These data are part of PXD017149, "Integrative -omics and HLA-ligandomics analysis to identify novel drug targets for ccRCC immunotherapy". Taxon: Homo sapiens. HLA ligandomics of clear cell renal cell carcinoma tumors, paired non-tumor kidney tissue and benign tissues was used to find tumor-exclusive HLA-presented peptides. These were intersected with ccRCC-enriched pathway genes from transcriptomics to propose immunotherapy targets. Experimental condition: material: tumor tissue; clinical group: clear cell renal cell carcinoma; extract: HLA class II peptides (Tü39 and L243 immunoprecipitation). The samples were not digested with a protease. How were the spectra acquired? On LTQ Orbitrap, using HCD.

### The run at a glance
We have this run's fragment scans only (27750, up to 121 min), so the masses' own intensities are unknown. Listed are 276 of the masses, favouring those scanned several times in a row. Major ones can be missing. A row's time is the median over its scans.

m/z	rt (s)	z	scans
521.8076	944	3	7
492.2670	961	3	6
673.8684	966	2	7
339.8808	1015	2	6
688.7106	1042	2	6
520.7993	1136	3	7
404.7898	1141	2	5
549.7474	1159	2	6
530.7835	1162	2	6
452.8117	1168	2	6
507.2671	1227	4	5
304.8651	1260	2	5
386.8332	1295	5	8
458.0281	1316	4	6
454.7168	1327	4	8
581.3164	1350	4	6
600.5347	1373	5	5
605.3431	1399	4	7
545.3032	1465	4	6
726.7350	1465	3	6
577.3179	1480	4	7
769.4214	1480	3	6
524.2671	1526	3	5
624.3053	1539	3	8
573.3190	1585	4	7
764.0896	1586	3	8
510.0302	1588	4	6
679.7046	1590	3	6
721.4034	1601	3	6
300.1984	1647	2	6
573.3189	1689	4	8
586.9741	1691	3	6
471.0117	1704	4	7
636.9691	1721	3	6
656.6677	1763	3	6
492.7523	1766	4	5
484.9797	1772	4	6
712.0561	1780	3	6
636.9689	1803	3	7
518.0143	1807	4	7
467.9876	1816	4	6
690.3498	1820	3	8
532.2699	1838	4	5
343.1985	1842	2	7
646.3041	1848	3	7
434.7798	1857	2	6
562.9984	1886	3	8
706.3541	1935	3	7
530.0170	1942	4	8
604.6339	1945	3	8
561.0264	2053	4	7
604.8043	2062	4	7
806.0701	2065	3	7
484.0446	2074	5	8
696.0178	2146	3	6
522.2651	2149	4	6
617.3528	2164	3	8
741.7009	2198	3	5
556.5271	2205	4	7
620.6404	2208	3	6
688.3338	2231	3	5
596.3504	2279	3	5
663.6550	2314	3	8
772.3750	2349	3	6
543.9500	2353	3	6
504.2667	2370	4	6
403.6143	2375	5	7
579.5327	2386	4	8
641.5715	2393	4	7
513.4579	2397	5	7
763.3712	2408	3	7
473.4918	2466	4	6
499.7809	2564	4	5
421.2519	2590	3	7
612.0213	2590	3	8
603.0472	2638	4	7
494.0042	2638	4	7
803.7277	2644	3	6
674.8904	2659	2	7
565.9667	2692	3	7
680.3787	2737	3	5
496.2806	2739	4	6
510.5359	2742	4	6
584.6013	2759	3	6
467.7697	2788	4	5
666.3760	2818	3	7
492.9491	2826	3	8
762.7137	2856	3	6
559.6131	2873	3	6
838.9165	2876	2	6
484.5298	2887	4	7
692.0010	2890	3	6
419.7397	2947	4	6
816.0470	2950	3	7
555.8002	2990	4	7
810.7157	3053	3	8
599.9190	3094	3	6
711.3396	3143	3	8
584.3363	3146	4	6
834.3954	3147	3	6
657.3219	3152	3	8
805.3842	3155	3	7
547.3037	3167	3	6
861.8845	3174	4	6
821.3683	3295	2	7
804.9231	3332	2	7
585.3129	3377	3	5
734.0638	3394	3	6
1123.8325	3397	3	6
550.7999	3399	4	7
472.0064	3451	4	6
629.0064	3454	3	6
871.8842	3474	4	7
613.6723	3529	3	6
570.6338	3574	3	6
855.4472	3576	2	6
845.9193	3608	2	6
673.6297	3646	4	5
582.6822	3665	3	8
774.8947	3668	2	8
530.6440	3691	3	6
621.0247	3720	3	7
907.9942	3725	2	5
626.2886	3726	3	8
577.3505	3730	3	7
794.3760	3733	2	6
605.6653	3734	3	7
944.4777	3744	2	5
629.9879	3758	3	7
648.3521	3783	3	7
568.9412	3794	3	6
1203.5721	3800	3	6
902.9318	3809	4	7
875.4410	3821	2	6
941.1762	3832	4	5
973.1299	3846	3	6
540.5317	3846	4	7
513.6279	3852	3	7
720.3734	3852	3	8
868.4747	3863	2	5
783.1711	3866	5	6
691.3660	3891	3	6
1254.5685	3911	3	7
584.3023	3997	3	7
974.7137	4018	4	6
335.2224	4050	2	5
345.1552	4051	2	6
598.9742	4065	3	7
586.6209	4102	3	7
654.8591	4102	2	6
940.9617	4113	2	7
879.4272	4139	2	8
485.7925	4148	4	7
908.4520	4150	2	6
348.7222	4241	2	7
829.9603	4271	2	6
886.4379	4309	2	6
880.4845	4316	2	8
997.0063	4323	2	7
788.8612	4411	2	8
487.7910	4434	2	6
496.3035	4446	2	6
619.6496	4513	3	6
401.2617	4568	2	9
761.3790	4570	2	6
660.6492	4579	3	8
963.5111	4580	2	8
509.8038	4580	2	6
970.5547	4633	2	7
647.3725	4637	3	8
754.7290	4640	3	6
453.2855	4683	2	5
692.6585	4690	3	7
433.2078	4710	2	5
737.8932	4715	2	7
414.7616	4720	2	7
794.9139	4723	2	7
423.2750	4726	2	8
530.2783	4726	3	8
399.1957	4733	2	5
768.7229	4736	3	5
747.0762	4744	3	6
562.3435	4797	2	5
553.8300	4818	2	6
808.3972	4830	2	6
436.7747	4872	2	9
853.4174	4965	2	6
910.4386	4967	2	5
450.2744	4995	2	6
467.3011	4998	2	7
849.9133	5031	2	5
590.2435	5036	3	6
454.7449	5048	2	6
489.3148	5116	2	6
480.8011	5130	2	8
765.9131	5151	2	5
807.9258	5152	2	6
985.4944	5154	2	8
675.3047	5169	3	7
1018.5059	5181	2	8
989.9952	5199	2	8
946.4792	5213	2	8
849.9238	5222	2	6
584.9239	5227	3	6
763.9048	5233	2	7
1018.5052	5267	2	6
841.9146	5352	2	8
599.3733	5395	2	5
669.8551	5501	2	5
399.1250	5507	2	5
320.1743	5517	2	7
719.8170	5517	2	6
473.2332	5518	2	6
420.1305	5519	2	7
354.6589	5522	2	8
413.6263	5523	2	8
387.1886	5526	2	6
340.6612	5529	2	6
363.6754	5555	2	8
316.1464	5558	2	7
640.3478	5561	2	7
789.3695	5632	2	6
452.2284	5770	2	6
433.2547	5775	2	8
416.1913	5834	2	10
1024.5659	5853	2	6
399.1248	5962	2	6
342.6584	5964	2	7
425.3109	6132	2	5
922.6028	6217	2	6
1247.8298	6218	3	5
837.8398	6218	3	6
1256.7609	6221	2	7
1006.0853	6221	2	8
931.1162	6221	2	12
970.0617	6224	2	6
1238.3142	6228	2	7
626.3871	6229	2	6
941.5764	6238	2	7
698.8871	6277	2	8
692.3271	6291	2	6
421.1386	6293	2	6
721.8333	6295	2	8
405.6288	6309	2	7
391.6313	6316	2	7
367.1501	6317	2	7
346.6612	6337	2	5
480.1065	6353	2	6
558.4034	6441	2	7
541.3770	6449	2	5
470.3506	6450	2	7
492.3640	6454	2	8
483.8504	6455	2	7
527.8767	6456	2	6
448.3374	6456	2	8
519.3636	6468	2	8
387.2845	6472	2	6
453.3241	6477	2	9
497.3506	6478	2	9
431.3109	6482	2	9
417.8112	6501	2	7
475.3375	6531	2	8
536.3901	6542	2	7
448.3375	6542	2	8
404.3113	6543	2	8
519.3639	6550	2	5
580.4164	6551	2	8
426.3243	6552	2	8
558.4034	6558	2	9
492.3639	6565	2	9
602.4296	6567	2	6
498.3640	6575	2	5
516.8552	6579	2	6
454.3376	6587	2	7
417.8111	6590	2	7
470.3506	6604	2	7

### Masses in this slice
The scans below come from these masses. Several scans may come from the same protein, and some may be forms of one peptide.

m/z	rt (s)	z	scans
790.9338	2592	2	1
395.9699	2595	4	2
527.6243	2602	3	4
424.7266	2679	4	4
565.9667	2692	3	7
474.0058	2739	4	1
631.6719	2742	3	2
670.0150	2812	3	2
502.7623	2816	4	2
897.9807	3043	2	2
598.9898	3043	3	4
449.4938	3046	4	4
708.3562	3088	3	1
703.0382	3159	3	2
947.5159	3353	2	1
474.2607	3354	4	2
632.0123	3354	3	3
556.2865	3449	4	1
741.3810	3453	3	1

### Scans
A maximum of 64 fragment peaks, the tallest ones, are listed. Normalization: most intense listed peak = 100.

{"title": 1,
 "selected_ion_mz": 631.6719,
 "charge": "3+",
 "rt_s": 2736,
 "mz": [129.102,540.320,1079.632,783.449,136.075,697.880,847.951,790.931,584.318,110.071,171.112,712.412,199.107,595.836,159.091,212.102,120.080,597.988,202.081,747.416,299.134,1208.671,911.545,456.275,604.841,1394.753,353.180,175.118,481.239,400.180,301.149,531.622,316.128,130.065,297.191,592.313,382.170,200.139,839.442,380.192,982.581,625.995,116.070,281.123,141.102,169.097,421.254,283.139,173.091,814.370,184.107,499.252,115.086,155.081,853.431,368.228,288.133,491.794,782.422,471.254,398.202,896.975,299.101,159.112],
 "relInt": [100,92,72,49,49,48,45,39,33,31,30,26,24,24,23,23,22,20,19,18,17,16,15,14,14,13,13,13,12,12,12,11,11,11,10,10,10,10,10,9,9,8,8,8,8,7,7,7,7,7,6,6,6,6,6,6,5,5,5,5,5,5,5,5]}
Best match: TPNSVWEPAKAKYVFR (0.99)
Protein: Complement C1s subcomponent (C1S, P09871)
Assignments: 120.080 imm(F), 136.075 imm(Y), 141.102 int(PA-CO), 159.091 imm(W), 169.097 int(PA), 171.112 a2, 175.118 y1, 184.107 int(PN-CO), 199.107 b2, 200.139 int(AK), 202.081 int(NS), 212.102 int(PN), 281.123 int(PNS-H2O), 283.139 int(NSV-H2O), 288.133 int(WE-CO), 297.191 int(PAK), 299.134 int(PNS), 301.149 int(NSV), 316.128 int(WE), 368.228 int(PAKA), 382.170 b4-H2O, 398.202 int(PNSV), 400.180 b4, 421.254 y3, 456.275 y7 2+, 471.254 a5, 481.239 b5-H2O, 491.794 y8 2+, 499.252 b5, 540.320 y9 2+, 584.318 y4, 595.836 y10-H2O 2+, 597.988 y15 3+, 604.841 y10 2+, 625.995 parent-NH3 3+, 697.880 y11 2+, 712.412 y5, 747.416 y12 2+, 782.422 y13-NH3 2+, 783.449 y6, 790.931 y13 2+, 814.370 b7, 839.442 y14-NH3 2+, 847.951 y14 2+, 911.545 y7, 982.581 y8, 1079.632 y9, 1208.671 y10, 1394.753 y11

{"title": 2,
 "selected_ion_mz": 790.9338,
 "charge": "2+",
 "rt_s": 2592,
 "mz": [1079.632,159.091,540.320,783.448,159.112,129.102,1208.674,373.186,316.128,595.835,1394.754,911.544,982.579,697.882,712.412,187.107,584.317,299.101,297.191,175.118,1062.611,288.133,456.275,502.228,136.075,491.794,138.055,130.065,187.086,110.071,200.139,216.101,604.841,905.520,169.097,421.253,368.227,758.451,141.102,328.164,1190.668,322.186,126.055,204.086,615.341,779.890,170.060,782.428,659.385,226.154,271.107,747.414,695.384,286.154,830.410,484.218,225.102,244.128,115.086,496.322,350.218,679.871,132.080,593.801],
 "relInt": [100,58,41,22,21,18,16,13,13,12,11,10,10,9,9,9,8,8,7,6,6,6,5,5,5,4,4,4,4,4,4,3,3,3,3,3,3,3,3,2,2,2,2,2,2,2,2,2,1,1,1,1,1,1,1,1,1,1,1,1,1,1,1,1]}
Relative to scan 1, this peptide measures about 312.14 Da lighter. Shared peaks include scan 1's y8 2+, y9, y9 2+, y10, y10 2+, y11, y11 2+ and y12 2+. Moved by the same mass: that scan's b5 to 187.107 (b2 here), b7 to 502.228 (b4 here).
Best match: SVWEPAKAKYVFR (0.99)
Protein: Complement C1s subcomponent (C1S, P09871)
Assignments: 136.075 imm(Y), 159.091 imm(W), 159.112 a2, 169.097 b2-H2O, 175.118 y1, 187.107 b2, 200.139 int(AK), 286.154 int(VW), 288.133 int(WE-CO), 297.191 int(PAK), 316.128 int(WE), 322.186 y2, 368.227 int(PAKA), 373.186 b3, 421.253 y3, 456.275 y7 2+, 484.218 b4-H2O, 491.794 y8 2+, 496.322 int(PAKAK), 502.228 b4, 540.320 y9 2+, 584.317 y4, 595.835 y10-H2O 2+, 604.841 y10 2+, 659.385 int(PAKAKY), 695.384 y5-NH3, 697.882 y11 2+, 712.412 y5, 747.414 y12 2+, 783.448 y6, 911.544 y7, 982.579 y8, 1062.611 y9-NH3, 1079.632 y9, 1190.668 y10-H2O, 1208.674 y10, 1394.754 y11

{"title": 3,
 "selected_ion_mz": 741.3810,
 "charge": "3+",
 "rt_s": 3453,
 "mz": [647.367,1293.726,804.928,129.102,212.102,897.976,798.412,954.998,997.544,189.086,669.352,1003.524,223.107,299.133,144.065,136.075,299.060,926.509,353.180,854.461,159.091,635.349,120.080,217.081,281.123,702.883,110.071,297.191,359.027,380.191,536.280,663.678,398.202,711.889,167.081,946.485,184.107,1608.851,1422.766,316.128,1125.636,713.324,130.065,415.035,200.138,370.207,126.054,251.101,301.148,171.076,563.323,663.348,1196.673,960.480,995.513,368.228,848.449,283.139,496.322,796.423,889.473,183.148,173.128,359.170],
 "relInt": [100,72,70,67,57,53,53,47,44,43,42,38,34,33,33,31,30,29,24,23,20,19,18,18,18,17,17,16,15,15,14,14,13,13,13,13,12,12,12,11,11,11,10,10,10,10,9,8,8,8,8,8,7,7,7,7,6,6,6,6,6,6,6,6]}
Best match: DTPNSVWEPAKAKYVFRDV (0.99)
Protein: Complement C1s subcomponent (C1S, P09871)
Assignments: 120.080 imm(F), 136.075 imm(Y), 159.091 imm(W), 184.107 int(PN-CO), 189.086 a2, 200.138 int(AK), 212.102 int(PN), 217.081 b2, 281.123 int(PNS-H2O), 283.139 int(NSV-H2O), 297.191 int(PAK), 299.133 int(PNS), 301.148 int(NSV), 316.128 int(WE), 368.228 int(PAKA), 398.202 int(PNSV), 496.322 int(PAKAK), 536.280 y4, 563.323 y9 2+, 635.349 y5, 647.367 y11 2+, 669.352 y17 3+, 702.883 y12-H2O 2+, 711.889 y12 2+, 713.324 int(PNSVWE), 798.412 y6, 804.928 y13 2+, 854.461 y14 2+, 897.976 y15 2+, 926.509 y7, 946.485 y16-NH3 2+, 954.998 y16 2+, 995.513 b17 2+, 997.544 y8, 1003.524 y17 2+, 1125.636 y9, 1196.673 y10, 1293.726 y11, 1422.766 y12, 1608.851 y13

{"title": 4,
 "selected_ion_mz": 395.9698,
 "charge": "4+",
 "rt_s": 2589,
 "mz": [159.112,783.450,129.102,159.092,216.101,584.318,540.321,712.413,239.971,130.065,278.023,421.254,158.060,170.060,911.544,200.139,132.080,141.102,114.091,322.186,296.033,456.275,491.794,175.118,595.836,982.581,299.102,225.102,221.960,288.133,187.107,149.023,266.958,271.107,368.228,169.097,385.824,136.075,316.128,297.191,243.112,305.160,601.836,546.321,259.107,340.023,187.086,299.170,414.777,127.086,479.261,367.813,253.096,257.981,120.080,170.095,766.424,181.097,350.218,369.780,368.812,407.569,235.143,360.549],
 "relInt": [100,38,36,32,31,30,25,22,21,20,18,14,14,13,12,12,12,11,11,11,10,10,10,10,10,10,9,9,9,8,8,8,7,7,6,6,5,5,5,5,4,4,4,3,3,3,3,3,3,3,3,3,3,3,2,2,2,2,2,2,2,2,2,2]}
The same neutral mass as scan 2, in a different charge state and at about the same time. The peaks in common include scan 2's y4, y5, y6, y7, y7 2+, y8, y8 2+ and y9 2+.
Best match: SVWEPAKAKYVFR (0.99)
Protein: Complement C1s subcomponent (C1S, P09871)
Assignments: 120.080 imm(F), 136.075 imm(Y), 159.092 imm(W), 159.112 a2, 169.097 b2-H2O, 175.118 y1, 187.107 b2, 200.139 int(AK), 288.133 int(WE-CO), 297.191 int(PAK), 305.160 y2-NH3, 316.128 int(WE), 322.186 y2, 360.549 y9 3+, 368.228 int(PAKA), 421.254 y3, 456.275 y7 2+, 491.794 y8 2+, 540.321 y9 2+, 584.318 y4, 595.836 y10-H2O 2+, 712.413 y5, 766.424 y6-NH3, 783.450 y6, 911.544 y7, 982.581 y8

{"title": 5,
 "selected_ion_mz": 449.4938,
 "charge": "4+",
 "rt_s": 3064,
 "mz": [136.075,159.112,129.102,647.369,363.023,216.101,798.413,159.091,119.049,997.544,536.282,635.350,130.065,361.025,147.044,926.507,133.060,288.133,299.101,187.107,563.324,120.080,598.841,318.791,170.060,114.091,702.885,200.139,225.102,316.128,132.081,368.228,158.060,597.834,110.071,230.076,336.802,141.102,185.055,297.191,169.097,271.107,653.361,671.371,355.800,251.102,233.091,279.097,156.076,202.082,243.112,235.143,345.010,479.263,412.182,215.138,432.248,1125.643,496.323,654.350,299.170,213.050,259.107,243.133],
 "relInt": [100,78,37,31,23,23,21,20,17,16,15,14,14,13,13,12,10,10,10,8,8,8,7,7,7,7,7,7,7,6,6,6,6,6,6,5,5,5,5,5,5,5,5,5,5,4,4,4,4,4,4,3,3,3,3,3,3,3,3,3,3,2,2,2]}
Against scan 2, this peptide measures about 214.09 Da heavier. The peaks in common include that scan's b2. Shifted by that mass, divided by the ion's charge: scan 2's y2 to 536.282 (y4 here), y3 to 635.350 (y5 here), y5 to 926.507 (y7 here), y7 to 1125.643 (y9 here), y7 2+ to 563.324 (y9 2+ here).
Best match: SVWEPAKAKYVFRDV (0.99)
Protein: Complement C1s subcomponent (C1S, P09871)
Assignments: 120.080 imm(F), 136.075 imm(Y), 159.091 imm(W), 159.112 a2, 169.097 b2-H2O, 187.107 b2, 200.139 int(AK), 288.133 int(WE-CO), 297.191 int(PAK), 316.128 int(WE), 368.228 int(PAKA), 496.323 int(PAKAK), 536.282 y4, 563.324 y9 2+, 598.841 y10 2+, 635.350 y5, 647.369 y11 2+, 702.885 y12-H2O 2+, 798.413 b7, 926.507 y7, 997.544 b9, 1125.643 y9

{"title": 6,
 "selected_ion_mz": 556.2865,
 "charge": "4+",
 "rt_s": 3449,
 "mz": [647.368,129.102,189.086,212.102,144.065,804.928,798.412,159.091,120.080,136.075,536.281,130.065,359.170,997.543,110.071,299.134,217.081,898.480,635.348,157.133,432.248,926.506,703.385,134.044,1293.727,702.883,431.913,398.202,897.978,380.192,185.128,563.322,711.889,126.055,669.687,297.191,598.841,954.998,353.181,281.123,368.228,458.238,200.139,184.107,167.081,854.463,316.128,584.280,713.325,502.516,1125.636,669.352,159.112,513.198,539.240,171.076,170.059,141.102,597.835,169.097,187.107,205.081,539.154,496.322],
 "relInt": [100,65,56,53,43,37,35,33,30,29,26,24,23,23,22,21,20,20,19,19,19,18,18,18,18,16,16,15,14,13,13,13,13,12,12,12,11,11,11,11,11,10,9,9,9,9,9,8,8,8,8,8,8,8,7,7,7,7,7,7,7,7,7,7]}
The same neutral mass as scan 3, at another charge and at about the same time. The peaks in common include scan 3's y11, y11 2+, y12 2+, y13 2+, y14 2+, y15 2+, y16 2+ and y17 3+.
Best match: DTPNSVWEPAKAKYVFRDV (0.99)
Protein: Complement C1s subcomponent (C1S, P09871)
Assignments: 120.080 imm(F), 136.075 imm(Y), 141.102 int(PA-CO), 159.091 imm(W), 159.112 int(SV-CO), 169.097 int(PA), 184.107 int(PN-CO), 187.107 int(SV), 189.086 a2, 200.139 int(AK), 212.102 int(PN), 217.081 b2, 281.123 int(PNS-H2O), 297.191 int(PAK), 299.134 int(PNS), 316.128 int(WE), 368.228 int(PAKA), 398.202 int(PNSV), 431.913 y11 3+, 432.248 y11 3+ isotope, 496.322 int(PAKAK), 536.281 y4, 563.322 y9 2+, 584.280 int(PNSVW), 598.841 y10 2+, 635.348 y5, 647.368 y11 2+, 669.352 y17 3+, 669.687 y17 3+ isotope, 702.883 y12-H2O 2+, 703.385 y12-H2O 2+ isotope, 711.889 y12 2+, 713.325 int(PNSVWE), 798.412 y6, 804.928 y13 2+, 854.463 y14 2+, 897.978 y15 2+, 898.480 y15 2+ isotope, 926.506 y7, 954.998 y16 2+, 997.543 y8, 1125.636 y9, 1293.727 y11

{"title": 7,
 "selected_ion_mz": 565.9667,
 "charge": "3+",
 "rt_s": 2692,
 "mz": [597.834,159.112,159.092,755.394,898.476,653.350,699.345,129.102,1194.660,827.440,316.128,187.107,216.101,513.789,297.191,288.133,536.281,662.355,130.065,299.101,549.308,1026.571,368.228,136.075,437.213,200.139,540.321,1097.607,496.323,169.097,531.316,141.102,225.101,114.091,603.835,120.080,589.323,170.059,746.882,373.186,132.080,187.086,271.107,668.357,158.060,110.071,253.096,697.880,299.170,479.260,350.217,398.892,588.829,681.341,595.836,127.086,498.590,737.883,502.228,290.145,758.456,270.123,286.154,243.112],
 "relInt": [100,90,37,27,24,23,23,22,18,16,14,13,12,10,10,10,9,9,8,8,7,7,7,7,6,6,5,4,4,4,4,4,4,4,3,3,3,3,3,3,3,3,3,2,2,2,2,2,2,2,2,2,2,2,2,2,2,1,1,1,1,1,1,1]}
Relative to scan 5, this peptide measures about 99.07 Da lighter. The peaks in common include that scan's b2. Shifted by that mass, divided by the ion's charge: scan 5's y4 to 437.213 (y3 here), y5 to 536.281 (y4 here), y7 to 827.440 (y6 here), y9 to 1026.571 (y8 here), y9 2+ to 513.789 (y8 2+ here).
Best match: SVWEPAKAKYVFRD (0.99)
Protein: Complement C1s subcomponent (C1S, P09871)
Assignments: 120.080 imm(F), 136.075 imm(Y), 159.092 imm(W), 159.112 a2, 169.097 b2-H2O, 187.107 b2, 200.139 int(AK), 286.154 int(VW), 288.133 int(WE-CO), 290.145 y2, 297.191 int(PAK), 316.128 int(WE), 368.228 int(PAKA), 373.186 b3, 437.213 y3, 496.323 int(PAKAK), 502.228 b4, 513.789 y8 2+, 536.281 y4, 549.308 y9 2+, 588.829 y10-H2O 2+, 589.323 y10-NH3 2+, 597.834 y10 2+, 653.350 y11-H2O 2+, 662.355 y11 2+, 699.345 y5, 746.882 y12-NH3 2+, 755.394 y12 2+, 827.440 y6, 898.476 y7, 1026.571 y8, 1097.607 y9, 1194.660 y10

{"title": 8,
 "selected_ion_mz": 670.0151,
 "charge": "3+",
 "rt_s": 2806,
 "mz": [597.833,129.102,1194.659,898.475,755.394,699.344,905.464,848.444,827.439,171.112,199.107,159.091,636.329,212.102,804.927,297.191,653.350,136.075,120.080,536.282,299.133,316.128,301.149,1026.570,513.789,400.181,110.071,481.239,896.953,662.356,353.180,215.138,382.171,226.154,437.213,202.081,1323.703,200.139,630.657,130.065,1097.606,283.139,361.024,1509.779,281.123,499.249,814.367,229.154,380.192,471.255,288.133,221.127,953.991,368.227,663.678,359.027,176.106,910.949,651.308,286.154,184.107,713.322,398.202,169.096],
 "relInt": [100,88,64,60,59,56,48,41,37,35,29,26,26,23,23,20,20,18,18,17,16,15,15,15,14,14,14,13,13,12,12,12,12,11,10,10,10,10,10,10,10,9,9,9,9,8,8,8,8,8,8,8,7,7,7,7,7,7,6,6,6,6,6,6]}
Compared with scan 1, this peptide measures about 115.03 Da heavier. Recurring here: scan 1's b2, b4, b5 and b7. Shifted by that mass: that scan's y3 to 536.282 (y4 here), y4 to 699.344 (y5 here), y5 to 827.439 (y6 here), y6 to 898.475 (y7 here), y7 to 1026.570 (y8 here).
Best match: TPNSVWEPAKAKYVFRD (0.99)
Protein: Complement C1s subcomponent (C1S, P09871)
Assignments: 120.080 imm(F), 136.075 imm(Y), 159.091 imm(W), 169.096 int(PA), 171.112 a2, 184.107 int(PN-CO), 199.107 b2, 200.139 int(AK), 202.081 int(NS), 212.102 int(PN), 281.123 int(PNS-H2O), 283.139 int(NSV-H2O), 286.154 int(VW), 288.133 int(WE-CO), 297.191 int(PAK), 299.133 int(PNS), 301.149 int(NSV), 316.128 int(WE), 368.227 int(PAKA), 382.171 b4-H2O, 398.202 int(PNSV), 400.181 b4, 437.213 y3, 471.255 a5, 481.239 b5-H2O, 499.249 b5, 513.789 y8 2+, 536.282 y4, 597.833 y10 2+, 636.329 y16 3+, 653.350 y11-H2O 2+, 662.356 y11 2+, 699.344 y5, 713.322 int(PNSVWE), 755.394 y12 2+, 804.927 y13 2+, 814.367 b7, 827.439 y6, 848.444 y14 2+, 896.953 y15-NH3 2+, 898.475 y7, 905.464 y15 2+, 953.991 y16 2+, 1026.570 y8, 1097.606 y9, 1194.659 y10, 1323.703 y11, 1509.779 y12

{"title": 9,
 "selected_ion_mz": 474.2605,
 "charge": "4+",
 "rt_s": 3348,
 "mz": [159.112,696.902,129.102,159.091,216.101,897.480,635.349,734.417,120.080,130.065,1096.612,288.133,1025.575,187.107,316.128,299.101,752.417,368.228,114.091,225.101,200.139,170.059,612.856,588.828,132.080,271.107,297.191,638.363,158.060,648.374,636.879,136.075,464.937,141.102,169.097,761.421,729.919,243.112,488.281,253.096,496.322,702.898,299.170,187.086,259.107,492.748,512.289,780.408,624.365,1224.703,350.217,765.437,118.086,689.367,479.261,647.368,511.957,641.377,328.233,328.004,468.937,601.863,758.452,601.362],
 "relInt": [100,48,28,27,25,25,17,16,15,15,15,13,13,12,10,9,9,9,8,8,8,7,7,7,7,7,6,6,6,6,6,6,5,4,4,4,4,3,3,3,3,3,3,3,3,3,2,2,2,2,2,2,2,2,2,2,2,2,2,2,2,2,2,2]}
Compared with scan 5, the neutral mass is about 99.07 Da heavier. The peaks in common include scan 5's b2. Moved by the same mass, divided by the ion's charge: scan 5's y4 to 635.349 (y5 here), y5 to 734.417 (y6 here), y7 to 1025.575 (y8 here), y9 to 1224.703 (y10 here), y9 2+ to 612.856 (y10 2+ here).
Best match: SVWEPAKAKYVFRDVV (0.99)
Protein: Complement C1s subcomponent (C1S, P09871)
Assignments: 118.086 y1, 120.080 imm(F), 136.075 imm(Y), 159.091 imm(W), 159.112 a2, 169.097 b2-H2O, 187.107 b2, 200.139 int(AK), 288.133 int(WE-CO), 297.191 int(PAK), 316.128 int(WE), 328.233 int(KAK), 368.228 int(PAKA), 464.937 y12 3+, 488.281 y4, 496.322 int(PAKAK), 612.856 y10 2+, 635.349 y5, 648.374 y11 2+, 696.902 y12 2+, 734.417 y6, 752.417 y13-H2O 2+, 761.421 y13 2+, 780.408 b7-H2O, 897.480 y7, 1025.575 y8, 1096.612 y9, 1224.703 y10

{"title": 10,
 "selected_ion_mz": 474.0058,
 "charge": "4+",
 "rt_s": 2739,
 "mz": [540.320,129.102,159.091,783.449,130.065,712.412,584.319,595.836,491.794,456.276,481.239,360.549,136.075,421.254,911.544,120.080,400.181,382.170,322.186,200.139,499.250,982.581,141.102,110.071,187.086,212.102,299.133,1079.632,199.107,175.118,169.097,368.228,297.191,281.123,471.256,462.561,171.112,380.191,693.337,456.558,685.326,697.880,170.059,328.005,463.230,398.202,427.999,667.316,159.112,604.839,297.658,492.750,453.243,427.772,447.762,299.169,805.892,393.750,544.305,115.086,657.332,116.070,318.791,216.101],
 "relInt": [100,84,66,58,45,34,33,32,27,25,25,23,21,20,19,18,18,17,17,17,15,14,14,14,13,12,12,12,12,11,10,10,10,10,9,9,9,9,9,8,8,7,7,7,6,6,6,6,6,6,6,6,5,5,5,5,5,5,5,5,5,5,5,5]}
The same neutral mass as scan 1, at another charge and at about the same time. Recurring here: that scan's y7, y7 2+, y8, y8 2+, y9, y9 2+, y10 2+ and y11 2+.
Best match: TPNSVWEPAKAKYVFR (0.99)
Protein: Complement C1s subcomponent (C1S, P09871)
Assignments: 120.080 imm(F), 136.075 imm(Y), 141.102 int(PA-CO), 159.091 imm(W), 169.097 int(PA), 171.112 a2, 175.118 y1, 199.107 b2, 200.139 int(AK), 212.102 int(PN), 281.123 int(PNS-H2O), 297.191 int(PAK), 299.133 int(PNS), 322.186 y2, 360.549 y9 3+, 368.228 int(PAKA), 382.170 b4-H2O, 398.202 int(PNSV), 400.181 b4, 421.254 y3, 447.762 y7-NH3 2+, 456.276 y7 2+, 471.256 a5, 481.239 b5-H2O, 491.794 y8 2+, 499.250 b5, 540.320 y9 2+, 584.319 y4, 595.836 y10-H2O 2+, 604.839 y10 2+, 657.332 a6, 667.316 b6-H2O, 685.326 b6, 697.880 y11 2+, 712.412 y5, 783.449 y6, 911.544 y7, 982.581 y8, 1079.632 y9

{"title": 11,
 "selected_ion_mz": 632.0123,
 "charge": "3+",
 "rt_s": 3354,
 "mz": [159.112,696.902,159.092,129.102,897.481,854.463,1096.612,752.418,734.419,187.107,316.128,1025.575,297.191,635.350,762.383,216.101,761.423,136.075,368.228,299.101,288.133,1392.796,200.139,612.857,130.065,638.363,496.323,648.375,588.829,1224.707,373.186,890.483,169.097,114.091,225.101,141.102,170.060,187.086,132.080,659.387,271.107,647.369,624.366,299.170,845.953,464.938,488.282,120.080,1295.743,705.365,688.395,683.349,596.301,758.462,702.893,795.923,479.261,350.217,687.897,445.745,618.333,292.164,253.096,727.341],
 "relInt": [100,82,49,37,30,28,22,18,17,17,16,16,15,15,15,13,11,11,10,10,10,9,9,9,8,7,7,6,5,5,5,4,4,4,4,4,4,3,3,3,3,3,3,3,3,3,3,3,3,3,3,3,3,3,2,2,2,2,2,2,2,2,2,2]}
Same neutral mass as scan 9, in a different charge state and at about the same time. Shared peaks include that scan's y7, y8, y9, y10, y10 2+, y11 2+, y12 2+ and y13 2+.
Best match: SVWEPAKAKYVFRDVV (0.99)
Protein: Complement C1s subcomponent (C1S, P09871)
Assignments: 120.080 imm(F), 136.075 imm(Y), 159.092 imm(W), 159.112 a2, 169.097 b2-H2O, 187.107 b2, 200.139 int(AK), 288.133 int(WE-CO), 292.164 int(KY), 297.191 int(PAK), 316.128 int(WE), 368.228 int(PAKA), 373.186 b3, 488.282 y4, 496.323 int(PAKAK), 612.857 y10 2+, 635.350 y5, 648.375 y11 2+, 659.387 int(PAKAKY), 687.897 y12-H2O 2+, 688.395 y12-NH3 2+, 696.902 y12 2+, 734.419 y6, 752.418 y13-H2O 2+, 761.423 y13 2+, 845.953 y14-NH3 2+, 854.463 y14 2+, 897.481 y7, 1025.575 y8, 1096.612 y9, 1224.707 y10, 1295.743 y11, 1392.796 y12

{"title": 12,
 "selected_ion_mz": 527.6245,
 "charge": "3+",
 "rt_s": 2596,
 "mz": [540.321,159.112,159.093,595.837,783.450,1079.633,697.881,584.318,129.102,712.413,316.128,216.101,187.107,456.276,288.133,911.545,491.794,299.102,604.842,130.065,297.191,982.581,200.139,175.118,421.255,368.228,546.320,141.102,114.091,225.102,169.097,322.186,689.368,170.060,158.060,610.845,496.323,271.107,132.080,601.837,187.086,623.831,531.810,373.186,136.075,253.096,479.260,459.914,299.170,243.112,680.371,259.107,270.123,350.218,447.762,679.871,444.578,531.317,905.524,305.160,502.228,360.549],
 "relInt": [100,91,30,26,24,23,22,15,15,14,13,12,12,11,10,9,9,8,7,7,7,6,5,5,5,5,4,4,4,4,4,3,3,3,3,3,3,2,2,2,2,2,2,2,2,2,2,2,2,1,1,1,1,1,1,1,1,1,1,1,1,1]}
The same neutral mass as scan 2, in a different charge state and at about the same time. The peaks in common include scan 2's y7, y7 2+, y8, y8 2+, y9, y9 2+, y10 2+ and y11 2+.
Best match: SVWEPAKAKYVFR (0.99)
Protein: Complement C1s subcomponent (C1S, P09871)
Assignments: 136.075 imm(Y), 159.093 imm(W), 159.112 a2, 169.097 b2-H2O, 175.118 y1, 187.107 b2, 200.139 int(AK), 288.133 int(WE-CO), 297.191 int(PAK), 305.160 y2-NH3, 316.128 int(WE), 322.186 y2, 368.228 int(PAKA), 373.186 b3, 421.255 y3, 447.762 y7-NH3 2+, 456.276 y7 2+, 491.794 y8 2+, 496.323 int(PAKAK), 502.228 b4, 531.810 y9-NH3 2+, 540.321 y9 2+, 584.318 y4, 595.837 y10-H2O 2+, 604.842 y10 2+, 689.368 y11-NH3 2+, 697.881 y11 2+, 712.413 y5, 783.450 y6, 911.545 y7, 982.581 y8, 1079.633 y9

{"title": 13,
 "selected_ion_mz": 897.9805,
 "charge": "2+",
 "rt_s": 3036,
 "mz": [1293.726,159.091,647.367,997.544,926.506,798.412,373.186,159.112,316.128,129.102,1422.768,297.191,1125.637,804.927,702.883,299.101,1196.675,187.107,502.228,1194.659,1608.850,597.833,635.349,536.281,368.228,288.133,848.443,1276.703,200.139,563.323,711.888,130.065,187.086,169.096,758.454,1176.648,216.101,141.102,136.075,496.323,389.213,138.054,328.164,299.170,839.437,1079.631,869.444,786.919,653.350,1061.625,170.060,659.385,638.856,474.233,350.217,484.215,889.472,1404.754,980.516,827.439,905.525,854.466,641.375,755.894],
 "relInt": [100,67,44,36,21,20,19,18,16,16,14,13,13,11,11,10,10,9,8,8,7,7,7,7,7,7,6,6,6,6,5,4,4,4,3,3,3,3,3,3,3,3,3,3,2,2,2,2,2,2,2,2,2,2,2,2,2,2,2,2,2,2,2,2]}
Same neutral mass as scan 5, in a different charge state and at about the same time. Recurring here: scan 5's b7, b9, y4, y5, y7, y9, y9 2+ and y11 2+.
Best match: SVWEPAKAKYVFRDV (0.99)
Protein: Complement C1s subcomponent (C1S, P09871)
Assignments: 136.075 imm(Y), 159.091 imm(W), 159.112 a2, 169.096 b2-H2O, 187.107 b2, 200.139 int(AK), 288.133 int(WE-CO), 297.191 int(PAK), 316.128 int(WE), 368.228 int(PAKA), 373.186 b3, 389.213 y3, 474.233 a4, 484.215 b4-H2O, 496.323 int(PAKAK), 502.228 b4, 536.281 y4, 563.323 y9 2+, 635.349 y5, 638.856 y11-NH3 2+, 647.367 y11 2+, 659.385 int(PAKAKY), 702.883 y12-H2O 2+, 711.888 y12 2+, 798.412 b7, 804.927 y13 2+, 839.437 b14 2+, 854.466 y14 2+, 869.444 b8, 889.472 parent-NH3 2+, 926.506 y7, 980.516 b9-NH3, 997.544 b9, 1125.637 y9, 1196.675 y10, 1276.703 y11-NH3, 1293.726 y11, 1404.754 y12-H2O, 1422.768 y12, 1608.850 y13

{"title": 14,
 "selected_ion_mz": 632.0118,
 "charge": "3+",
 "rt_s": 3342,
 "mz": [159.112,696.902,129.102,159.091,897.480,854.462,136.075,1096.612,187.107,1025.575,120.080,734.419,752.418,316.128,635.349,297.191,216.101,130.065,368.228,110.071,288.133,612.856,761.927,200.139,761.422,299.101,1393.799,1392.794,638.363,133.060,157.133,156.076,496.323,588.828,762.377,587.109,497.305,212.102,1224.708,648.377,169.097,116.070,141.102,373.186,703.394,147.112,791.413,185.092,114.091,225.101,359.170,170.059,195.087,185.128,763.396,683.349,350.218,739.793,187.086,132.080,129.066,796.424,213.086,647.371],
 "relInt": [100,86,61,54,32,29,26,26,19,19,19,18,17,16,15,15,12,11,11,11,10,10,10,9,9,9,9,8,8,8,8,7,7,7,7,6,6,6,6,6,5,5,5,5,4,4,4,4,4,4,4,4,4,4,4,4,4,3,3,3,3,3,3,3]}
Same neutral mass as scan 9, in a different charge state and at about the same time. Shared peaks include scan 9's y7, y8, y9, y10, y10 2+, y11 2+, y12 2+ and y13 2+.
Best match: SVWEPAKAKYVFRDVV (0.99)
Protein: Complement C1s subcomponent (C1S, P09871)
Assignments: 120.080 imm(F), 136.075 imm(Y), 159.091 imm(W), 159.112 a2, 169.097 b2-H2O, 187.107 b2, 200.139 int(AK), 288.133 int(WE-CO), 297.191 int(PAK), 316.128 int(WE), 368.228 int(PAKA), 373.186 b3, 496.323 int(PAKAK), 612.856 y10 2+, 635.349 y5, 648.377 y11 2+, 696.902 y12 2+, 734.419 y6, 752.418 y13-H2O 2+, 761.422 y13 2+, 761.927 y13 2+ isotope, 854.462 y14 2+, 897.480 y7, 1025.575 y8, 1096.612 y9, 1224.708 y10, 1392.794 y12, 1393.799 y12 isotope

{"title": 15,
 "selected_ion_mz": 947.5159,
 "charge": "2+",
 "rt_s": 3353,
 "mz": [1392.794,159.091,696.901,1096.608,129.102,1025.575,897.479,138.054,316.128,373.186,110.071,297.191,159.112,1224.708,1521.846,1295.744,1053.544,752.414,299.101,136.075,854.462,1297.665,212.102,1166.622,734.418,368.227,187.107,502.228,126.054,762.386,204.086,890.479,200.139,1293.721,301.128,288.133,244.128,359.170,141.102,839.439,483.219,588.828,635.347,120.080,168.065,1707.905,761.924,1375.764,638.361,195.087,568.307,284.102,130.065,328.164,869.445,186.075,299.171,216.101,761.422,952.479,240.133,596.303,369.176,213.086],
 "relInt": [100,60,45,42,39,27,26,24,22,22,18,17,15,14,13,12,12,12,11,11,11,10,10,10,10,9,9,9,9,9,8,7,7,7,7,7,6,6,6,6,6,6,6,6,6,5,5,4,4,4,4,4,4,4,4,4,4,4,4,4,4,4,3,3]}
The same neutral mass as scan 11, in a different charge state and at about the same time. Recurring here: that scan's y8, y9, y10, y11, y12, y12 2+, y13 2+ and y14 2+.
Best match: SVWEPAKAKYVFRDVV (0.99)
Protein: Complement C1s subcomponent (C1S, P09871)
Assignments: 120.080 imm(F), 136.075 imm(Y), 159.091 imm(W), 159.112 a2, 187.107 b2, 200.139 int(AK), 288.133 int(WE-CO), 297.191 int(PAK), 316.128 int(WE), 368.227 int(PAKA), 373.186 b3, 502.228 b4, 635.347 y5, 696.901 y12 2+, 734.418 y6, 752.414 y13-H2O 2+, 761.422 y13 2+, 761.924 y13 2+ isotope, 839.439 b14 2+, 854.462 y14 2+, 869.445 b8, 897.479 y7, 1025.575 y8, 1096.608 y9, 1224.708 y10, 1295.744 y11, 1375.764 y12-NH3, 1392.794 y12, 1521.846 y13, 1707.905 y14

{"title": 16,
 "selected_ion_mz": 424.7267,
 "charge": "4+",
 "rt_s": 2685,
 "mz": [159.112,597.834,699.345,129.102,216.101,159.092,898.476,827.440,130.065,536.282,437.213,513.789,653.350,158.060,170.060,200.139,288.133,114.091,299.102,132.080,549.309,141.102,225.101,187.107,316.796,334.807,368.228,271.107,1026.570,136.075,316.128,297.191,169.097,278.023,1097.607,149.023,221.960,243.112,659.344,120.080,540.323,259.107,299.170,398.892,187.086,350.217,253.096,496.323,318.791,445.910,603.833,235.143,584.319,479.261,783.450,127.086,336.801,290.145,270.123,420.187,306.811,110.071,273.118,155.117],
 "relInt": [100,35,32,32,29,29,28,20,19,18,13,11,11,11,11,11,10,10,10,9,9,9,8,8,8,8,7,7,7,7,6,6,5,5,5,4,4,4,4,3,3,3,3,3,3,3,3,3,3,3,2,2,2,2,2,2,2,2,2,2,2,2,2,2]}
Same neutral mass as scan 7, in a different charge state and at about the same time. Recurring here: scan 7's y5, y6, y7, y8, y8 2+, y9, y9 2+ and y10 2+.
Best match: SVWEPAKAKYVFRD (0.99)
Protein: Complement C1s subcomponent (C1S, P09871)
Assignments: 120.080 imm(F), 136.075 imm(Y), 159.092 imm(W), 159.112 a2, 169.097 b2-H2O, 187.107 b2, 200.139 int(AK), 273.118 y2-NH3, 288.133 int(WE-CO), 290.145 y2, 297.191 int(PAK), 316.128 int(WE), 368.228 int(PAKA), 398.892 y10 3+, 420.187 y3-NH3, 437.213 y3, 496.323 int(PAKAK), 513.789 y8 2+, 536.282 y4, 549.309 y9 2+, 597.834 y10 2+, 653.350 y11-H2O 2+, 699.345 y5, 827.440 y6, 898.476 y7, 1026.570 y8, 1097.607 y9

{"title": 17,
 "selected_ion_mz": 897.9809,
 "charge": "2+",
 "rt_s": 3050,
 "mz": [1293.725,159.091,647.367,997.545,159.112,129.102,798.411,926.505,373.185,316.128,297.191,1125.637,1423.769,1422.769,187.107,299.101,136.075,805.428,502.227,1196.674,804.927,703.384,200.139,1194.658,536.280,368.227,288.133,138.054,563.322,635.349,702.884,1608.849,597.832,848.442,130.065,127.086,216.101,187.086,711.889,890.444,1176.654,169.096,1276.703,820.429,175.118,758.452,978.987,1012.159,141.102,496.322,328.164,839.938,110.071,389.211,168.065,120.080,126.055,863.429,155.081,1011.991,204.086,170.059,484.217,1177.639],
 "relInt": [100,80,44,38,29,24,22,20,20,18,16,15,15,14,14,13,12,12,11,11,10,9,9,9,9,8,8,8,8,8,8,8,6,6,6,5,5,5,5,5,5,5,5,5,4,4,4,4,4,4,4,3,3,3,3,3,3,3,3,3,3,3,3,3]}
Same precursor as scan 13 and at about the same time. The peaks in common include that scan's y9 2+, y10, y11, y11 2+, y12, y12 2+, y13 and y13 2+.
Best match: SVWEPAKAKYVFRDV (0.99)
Protein: Complement C1s subcomponent (C1S, P09871)
Assignments: 120.080 imm(F), 136.075 imm(Y), 159.091 imm(W), 159.112 a2, 169.096 b2-H2O, 187.107 b2, 200.139 int(AK), 288.133 int(WE-CO), 297.191 int(PAK), 316.128 int(WE), 368.227 int(PAKA), 373.185 b3, 389.211 y3, 484.217 b4-H2O, 496.322 int(PAKAK), 502.227 b4, 536.280 y4, 563.322 y9 2+, 635.349 y5, 647.367 y11 2+, 702.884 y12-H2O 2+, 703.384 y12-H2O 2+ isotope, 711.889 y12 2+, 798.411 b7, 804.927 y13 2+, 805.428 y13 2+ isotope, 926.505 y7, 997.545 b9, 1125.637 y9, 1196.674 y10, 1276.703 y11-NH3, 1293.725 y11, 1422.769 y12, 1423.769 y12 isotope, 1608.849 y13

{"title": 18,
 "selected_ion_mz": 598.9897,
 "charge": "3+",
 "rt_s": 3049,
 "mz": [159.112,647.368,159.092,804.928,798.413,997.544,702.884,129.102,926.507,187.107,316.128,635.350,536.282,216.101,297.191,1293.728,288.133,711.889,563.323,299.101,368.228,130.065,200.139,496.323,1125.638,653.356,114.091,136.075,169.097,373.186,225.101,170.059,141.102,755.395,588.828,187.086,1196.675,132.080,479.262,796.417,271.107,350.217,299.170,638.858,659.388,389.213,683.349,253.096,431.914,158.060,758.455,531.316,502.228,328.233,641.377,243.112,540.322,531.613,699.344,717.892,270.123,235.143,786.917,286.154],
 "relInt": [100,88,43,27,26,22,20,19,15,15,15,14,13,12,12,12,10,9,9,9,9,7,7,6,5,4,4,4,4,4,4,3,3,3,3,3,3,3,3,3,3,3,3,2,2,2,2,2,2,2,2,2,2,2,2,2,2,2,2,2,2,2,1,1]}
Same neutral mass as scan 17, in a different charge state and at about the same time. Recurring here: that scan's y7, y9, y9 2+, y10, y11, y11 2+, y12 2+ and y13 2+.
Best match: SVWEPAKAKYVFRDV (0.99)
Protein: Complement C1s subcomponent (C1S, P09871)
Assignments: 136.075 imm(Y), 159.092 imm(W), 159.112 a2, 169.097 b2-H2O, 187.107 b2, 200.139 int(AK), 286.154 int(VW), 288.133 int(WE-CO), 297.191 int(PAK), 316.128 int(WE), 328.233 int(KAK), 368.228 int(PAKA), 373.186 b3, 389.213 y3, 496.323 int(PAKAK), 502.228 b4, 536.282 y4, 563.323 y9 2+, 635.350 y5, 638.858 y11-NH3 2+, 647.368 y11 2+, 659.388 int(PAKAKY), 702.884 y12-H2O 2+, 711.889 y12 2+, 796.417 y13-NH3 2+, 798.413 b7, 804.928 y13 2+, 926.507 y7, 997.544 b9, 1125.638 y9, 1196.675 y10, 1293.728 y11

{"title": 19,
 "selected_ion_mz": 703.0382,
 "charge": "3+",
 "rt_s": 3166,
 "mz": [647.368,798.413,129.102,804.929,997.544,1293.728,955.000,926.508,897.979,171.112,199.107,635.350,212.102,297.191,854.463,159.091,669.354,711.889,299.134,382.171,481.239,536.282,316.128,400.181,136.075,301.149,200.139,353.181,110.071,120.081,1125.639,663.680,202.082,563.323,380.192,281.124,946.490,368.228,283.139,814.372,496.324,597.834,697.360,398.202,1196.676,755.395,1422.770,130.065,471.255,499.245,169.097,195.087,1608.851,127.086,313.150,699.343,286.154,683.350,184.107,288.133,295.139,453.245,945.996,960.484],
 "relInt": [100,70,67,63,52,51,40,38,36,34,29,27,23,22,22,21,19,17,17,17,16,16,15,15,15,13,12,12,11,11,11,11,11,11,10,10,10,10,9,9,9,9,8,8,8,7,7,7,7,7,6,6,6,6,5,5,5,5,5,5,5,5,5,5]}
Against scan 8, this peptide measures about 99.07 Da heavier. The peaks in common include that scan's b2, b4, b5 and b7. Moved by the same mass: that scan's y3 to 536.282 (y4 here), y4 to 635.350 (y5 here), y5 to 798.413 (y6 here), y6 to 926.508 (y7 here), y7 to 997.544 (y8 here).
Best match: TPNSVWEPAKAKYVFRDV (0.99)
Protein: Complement C1s subcomponent (C1S, P09871)
Assignments: 120.081 imm(F), 136.075 imm(Y), 159.091 imm(W), 169.097 int(PA), 171.112 a2, 184.107 int(PN-CO), 199.107 b2, 200.139 int(AK), 202.082 int(NS), 212.102 int(PN), 281.124 int(PNS-H2O), 283.139 int(NSV-H2O), 286.154 int(VW), 288.133 int(WE-CO), 295.139 b3-H2O, 297.191 int(PAK), 299.134 int(PNS), 301.149 int(NSV), 313.150 b3, 316.128 int(WE), 368.228 int(PAKA), 382.171 b4-H2O, 398.202 int(PNSV), 400.181 b4, 471.255 a5, 481.239 b5-H2O, 496.324 int(PAKAK), 499.245 b5, 536.282 y4, 563.323 y9 2+, 635.350 y5, 647.368 y11 2+, 669.354 y17 3+, 697.360 parent-NH3 3+, 711.889 y12 2+, 798.413 y6, 804.929 y13 2+, 814.372 b7, 854.463 y14 2+, 897.979 y15 2+, 926.508 y7, 945.996 y16-H2O 2+, 946.490 y16-NH3 2+, 955.000 y16 2+, 997.544 y8, 1125.639 y9, 1196.676 y10, 1293.728 y11, 1422.770 y12, 1608.851 y13

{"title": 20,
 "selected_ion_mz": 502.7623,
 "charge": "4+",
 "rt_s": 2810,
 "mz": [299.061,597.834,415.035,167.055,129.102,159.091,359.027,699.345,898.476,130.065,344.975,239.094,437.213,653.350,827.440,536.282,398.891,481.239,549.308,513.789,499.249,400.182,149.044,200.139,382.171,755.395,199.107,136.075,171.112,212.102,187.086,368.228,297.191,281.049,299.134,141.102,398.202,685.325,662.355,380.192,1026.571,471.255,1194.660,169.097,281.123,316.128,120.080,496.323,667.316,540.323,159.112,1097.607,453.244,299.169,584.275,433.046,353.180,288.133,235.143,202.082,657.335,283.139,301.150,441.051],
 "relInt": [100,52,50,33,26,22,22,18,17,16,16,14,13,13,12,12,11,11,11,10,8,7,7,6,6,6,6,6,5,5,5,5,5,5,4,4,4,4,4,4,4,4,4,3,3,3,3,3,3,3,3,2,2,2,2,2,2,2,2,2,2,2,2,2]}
The same neutral mass as scan 8, at another charge and at about the same time. Shared peaks include that scan's y7, y8, y8 2+, y9, y10, y10 2+, y11 2+ and y12 2+.
Best match: TPNSVWEPAKAKYVFRD (0.99)
Protein: Complement C1s subcomponent (C1S, P09871)
Assignments: 120.080 imm(F), 136.075 imm(Y), 141.102 int(PA-CO), 159.091 imm(W), 169.097 int(PA), 171.112 a2, 199.107 b2, 200.139 int(AK), 202.082 int(NS), 212.102 int(PN), 281.123 int(PNS-H2O), 283.139 int(NSV-H2O), 288.133 int(WE-CO), 297.191 int(PAK), 299.134 int(PNS), 301.150 int(NSV), 316.128 int(WE), 368.228 int(PAKA), 382.171 b4-H2O, 398.202 int(PNSV), 398.891 y10 3+, 400.182 b4, 437.213 y3, 471.255 a5, 481.239 b5-H2O, 496.323 int(PAKAK), 499.249 b5, 513.789 y8 2+, 536.282 y4, 549.308 y9 2+, 597.834 y10 2+, 653.350 y11-H2O 2+, 657.335 a6, 662.355 y11 2+, 667.316 b6-H2O, 685.325 b6, 699.345 y5, 755.395 y12 2+, 827.440 y6, 898.476 y7, 1026.571 y8, 1097.607 y9, 1194.660 y10

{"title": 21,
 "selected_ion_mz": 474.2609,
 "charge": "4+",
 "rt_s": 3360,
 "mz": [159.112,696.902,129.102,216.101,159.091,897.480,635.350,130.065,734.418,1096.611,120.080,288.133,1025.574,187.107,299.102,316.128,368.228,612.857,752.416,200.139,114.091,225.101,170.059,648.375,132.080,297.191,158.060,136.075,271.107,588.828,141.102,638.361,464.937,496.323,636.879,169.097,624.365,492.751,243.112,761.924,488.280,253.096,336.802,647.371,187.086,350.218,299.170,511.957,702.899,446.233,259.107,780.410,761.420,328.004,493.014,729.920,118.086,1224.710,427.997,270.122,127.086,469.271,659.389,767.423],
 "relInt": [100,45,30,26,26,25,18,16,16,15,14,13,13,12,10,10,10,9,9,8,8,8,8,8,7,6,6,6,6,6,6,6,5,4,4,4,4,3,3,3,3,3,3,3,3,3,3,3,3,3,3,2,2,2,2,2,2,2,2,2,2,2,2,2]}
The same neutral mass as scan 11, at another charge and at about the same time. Shared peaks include that scan's y7, y8, y9, y10, y10 2+, y11 2+, y12 2+ and y13 2+.
Best match: SVWEPAKAKYVFRDVV (0.99)
Protein: Complement C1s subcomponent (C1S, P09871)
Assignments: 118.086 y1, 120.080 imm(F), 136.075 imm(Y), 159.091 imm(W), 159.112 a2, 169.097 b2-H2O, 187.107 b2, 200.139 int(AK), 288.133 int(WE-CO), 297.191 int(PAK), 316.128 int(WE), 368.228 int(PAKA), 464.937 y12 3+, 488.280 y4, 496.323 int(PAKAK), 612.857 y10 2+, 635.350 y5, 648.375 y11 2+, 659.389 int(PAKAKY), 696.902 y12 2+, 734.418 y6, 752.416 y13-H2O 2+, 761.420 y13 2+, 761.924 y13 2+ isotope, 897.480 y7, 1025.574 y8, 1096.611 y9, 1224.710 y10

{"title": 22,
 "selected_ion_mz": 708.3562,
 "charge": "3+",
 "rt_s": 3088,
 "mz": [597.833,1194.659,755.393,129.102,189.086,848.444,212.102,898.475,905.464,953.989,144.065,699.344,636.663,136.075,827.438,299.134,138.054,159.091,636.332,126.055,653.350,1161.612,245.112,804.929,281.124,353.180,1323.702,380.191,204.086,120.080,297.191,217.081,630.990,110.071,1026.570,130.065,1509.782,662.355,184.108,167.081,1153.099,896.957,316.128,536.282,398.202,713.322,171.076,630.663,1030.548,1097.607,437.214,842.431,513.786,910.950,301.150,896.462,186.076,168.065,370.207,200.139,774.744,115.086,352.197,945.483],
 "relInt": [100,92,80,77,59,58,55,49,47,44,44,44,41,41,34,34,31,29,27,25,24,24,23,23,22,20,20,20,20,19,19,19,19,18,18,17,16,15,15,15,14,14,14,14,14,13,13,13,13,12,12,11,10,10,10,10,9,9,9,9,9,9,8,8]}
Relative to scan 6, the neutral mass is about 99.07 Da lighter. The peaks in common include scan 6's b2. Shifted by that mass: scan 6's y4 to 437.214 (y3 here), y5 to 536.282 (y4 here), y6 to 699.344 (y5 here), y7 to 827.438 (y6 here), y8 to 898.475 (y7 here).
Best match: DTPNSVWEPAKAKYVFRD (0.99)
Protein: Complement C1s subcomponent (C1S, P09871)
Assignments: 120.080 imm(F), 136.075 imm(Y), 159.091 imm(W), 184.108 int(PN-CO), 189.086 a2, 200.139 int(AK), 212.102 int(PN), 217.081 b2, 281.124 int(PNS-H2O), 297.191 int(PAK), 299.134 int(PNS), 301.150 int(NSV), 316.128 int(WE), 398.202 int(PNSV), 437.214 y3, 513.786 y8 2+, 536.282 y4, 597.833 y10 2+, 636.332 y16 3+, 636.663 y16 3+ isotope, 653.350 y11-H2O 2+, 662.355 y11 2+, 699.344 y5, 713.322 int(PNSVWE), 755.393 y12 2+, 804.929 y13 2+, 827.438 y6, 848.444 y14 2+, 896.462 y15-H2O 2+, 896.957 y15-NH3 2+, 898.475 y7, 905.464 y15 2+, 945.483 y16-NH3 2+, 953.989 y16 2+, 1026.570 y8, 1097.607 y9, 1194.659 y10, 1323.702 y11, 1509.782 y12

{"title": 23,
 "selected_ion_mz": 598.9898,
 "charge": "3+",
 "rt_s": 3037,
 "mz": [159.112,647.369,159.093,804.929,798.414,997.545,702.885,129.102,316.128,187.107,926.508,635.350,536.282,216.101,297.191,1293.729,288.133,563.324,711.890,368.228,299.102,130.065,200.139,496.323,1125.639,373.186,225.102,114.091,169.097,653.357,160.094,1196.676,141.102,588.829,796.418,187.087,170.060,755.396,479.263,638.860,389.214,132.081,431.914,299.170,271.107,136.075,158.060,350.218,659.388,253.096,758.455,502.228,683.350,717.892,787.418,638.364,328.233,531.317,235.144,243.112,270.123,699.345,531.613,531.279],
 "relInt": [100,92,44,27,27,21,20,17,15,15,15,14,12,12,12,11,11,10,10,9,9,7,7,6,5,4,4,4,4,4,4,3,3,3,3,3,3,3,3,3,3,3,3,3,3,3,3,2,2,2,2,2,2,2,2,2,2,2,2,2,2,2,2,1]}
The same precursor as scan 18 and at about the same time. Shared peaks include scan 18's y7, y9, y9 2+, y10, y11, y11 2+, y12 2+ and y13 2+.
Best match: SVWEPAKAKYVFRDV (0.99)
Protein: Complement C1s subcomponent (C1S, P09871)
Assignments: 136.075 imm(Y), 159.093 imm(W), 159.112 a2, 160.094 imm(W) isotope, 169.097 b2-H2O, 187.107 b2, 200.139 int(AK), 288.133 int(WE-CO), 297.191 int(PAK), 316.128 int(WE), 328.233 int(KAK), 368.228 int(PAKA), 373.186 b3, 389.214 y3, 496.323 int(PAKAK), 502.228 b4, 536.282 y4, 563.324 y9 2+, 635.350 y5, 638.364 y11-H2O 2+, 638.860 y11-NH3 2+, 647.369 y11 2+, 659.388 int(PAKAKY), 702.885 y12-H2O 2+, 711.890 y12 2+, 796.418 y13-NH3 2+, 798.414 b7, 804.929 y13 2+, 926.508 y7, 997.545 b9, 1125.639 y9, 1196.676 y10, 1293.729 y11

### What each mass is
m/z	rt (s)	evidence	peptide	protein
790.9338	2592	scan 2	SVWEPAKAKYVFR	C1S
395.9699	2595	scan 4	SVWEPAKAKYVFR	C1S
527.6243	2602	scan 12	SVWEPAKAKYVFR	C1S
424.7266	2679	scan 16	SVWEPAKAKYVFRD	C1S
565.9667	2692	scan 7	SVWEPAKAKYVFRD	C1S
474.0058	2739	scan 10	TPNSVWEPAKAKYVFR	C1S
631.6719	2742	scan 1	TPNSVWEPAKAKYVFR	C1S
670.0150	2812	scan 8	TPNSVWEPAKAKYVFRD	C1S
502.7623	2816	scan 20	TPNSVWEPAKAKYVFRD	C1S
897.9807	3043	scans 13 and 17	SVWEPAKAKYVFRDV	C1S
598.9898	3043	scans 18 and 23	SVWEPAKAKYVFRDV	C1S
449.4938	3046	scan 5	SVWEPAKAKYVFRDV	C1S
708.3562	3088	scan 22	DTPNSVWEPAKAKYVFRD	C1S
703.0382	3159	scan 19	TPNSVWEPAKAKYVFRDV	C1S
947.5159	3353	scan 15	SVWEPAKAKYVFRDVV	C1S
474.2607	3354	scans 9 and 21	SVWEPAKAKYVFRDVV	C1S
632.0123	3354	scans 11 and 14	SVWEPAKAKYVFRDVV	C1S
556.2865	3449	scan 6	DTPNSVWEPAKAKYVFRDV	C1S
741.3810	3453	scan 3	DTPNSVWEPAKAKYVFRDV	C1S

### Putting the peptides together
- Scans 1, 2, 3, 4, 5, 6, 7, 8, 9, 10, 11, 12, 13, 14, 15, 16, 17, 18, 19, 20, 21, 22 and 23: 9 peptides of Complement C1s subcomponent (C1S, P09871). These scans cover residues 298-317 of its 688 residues.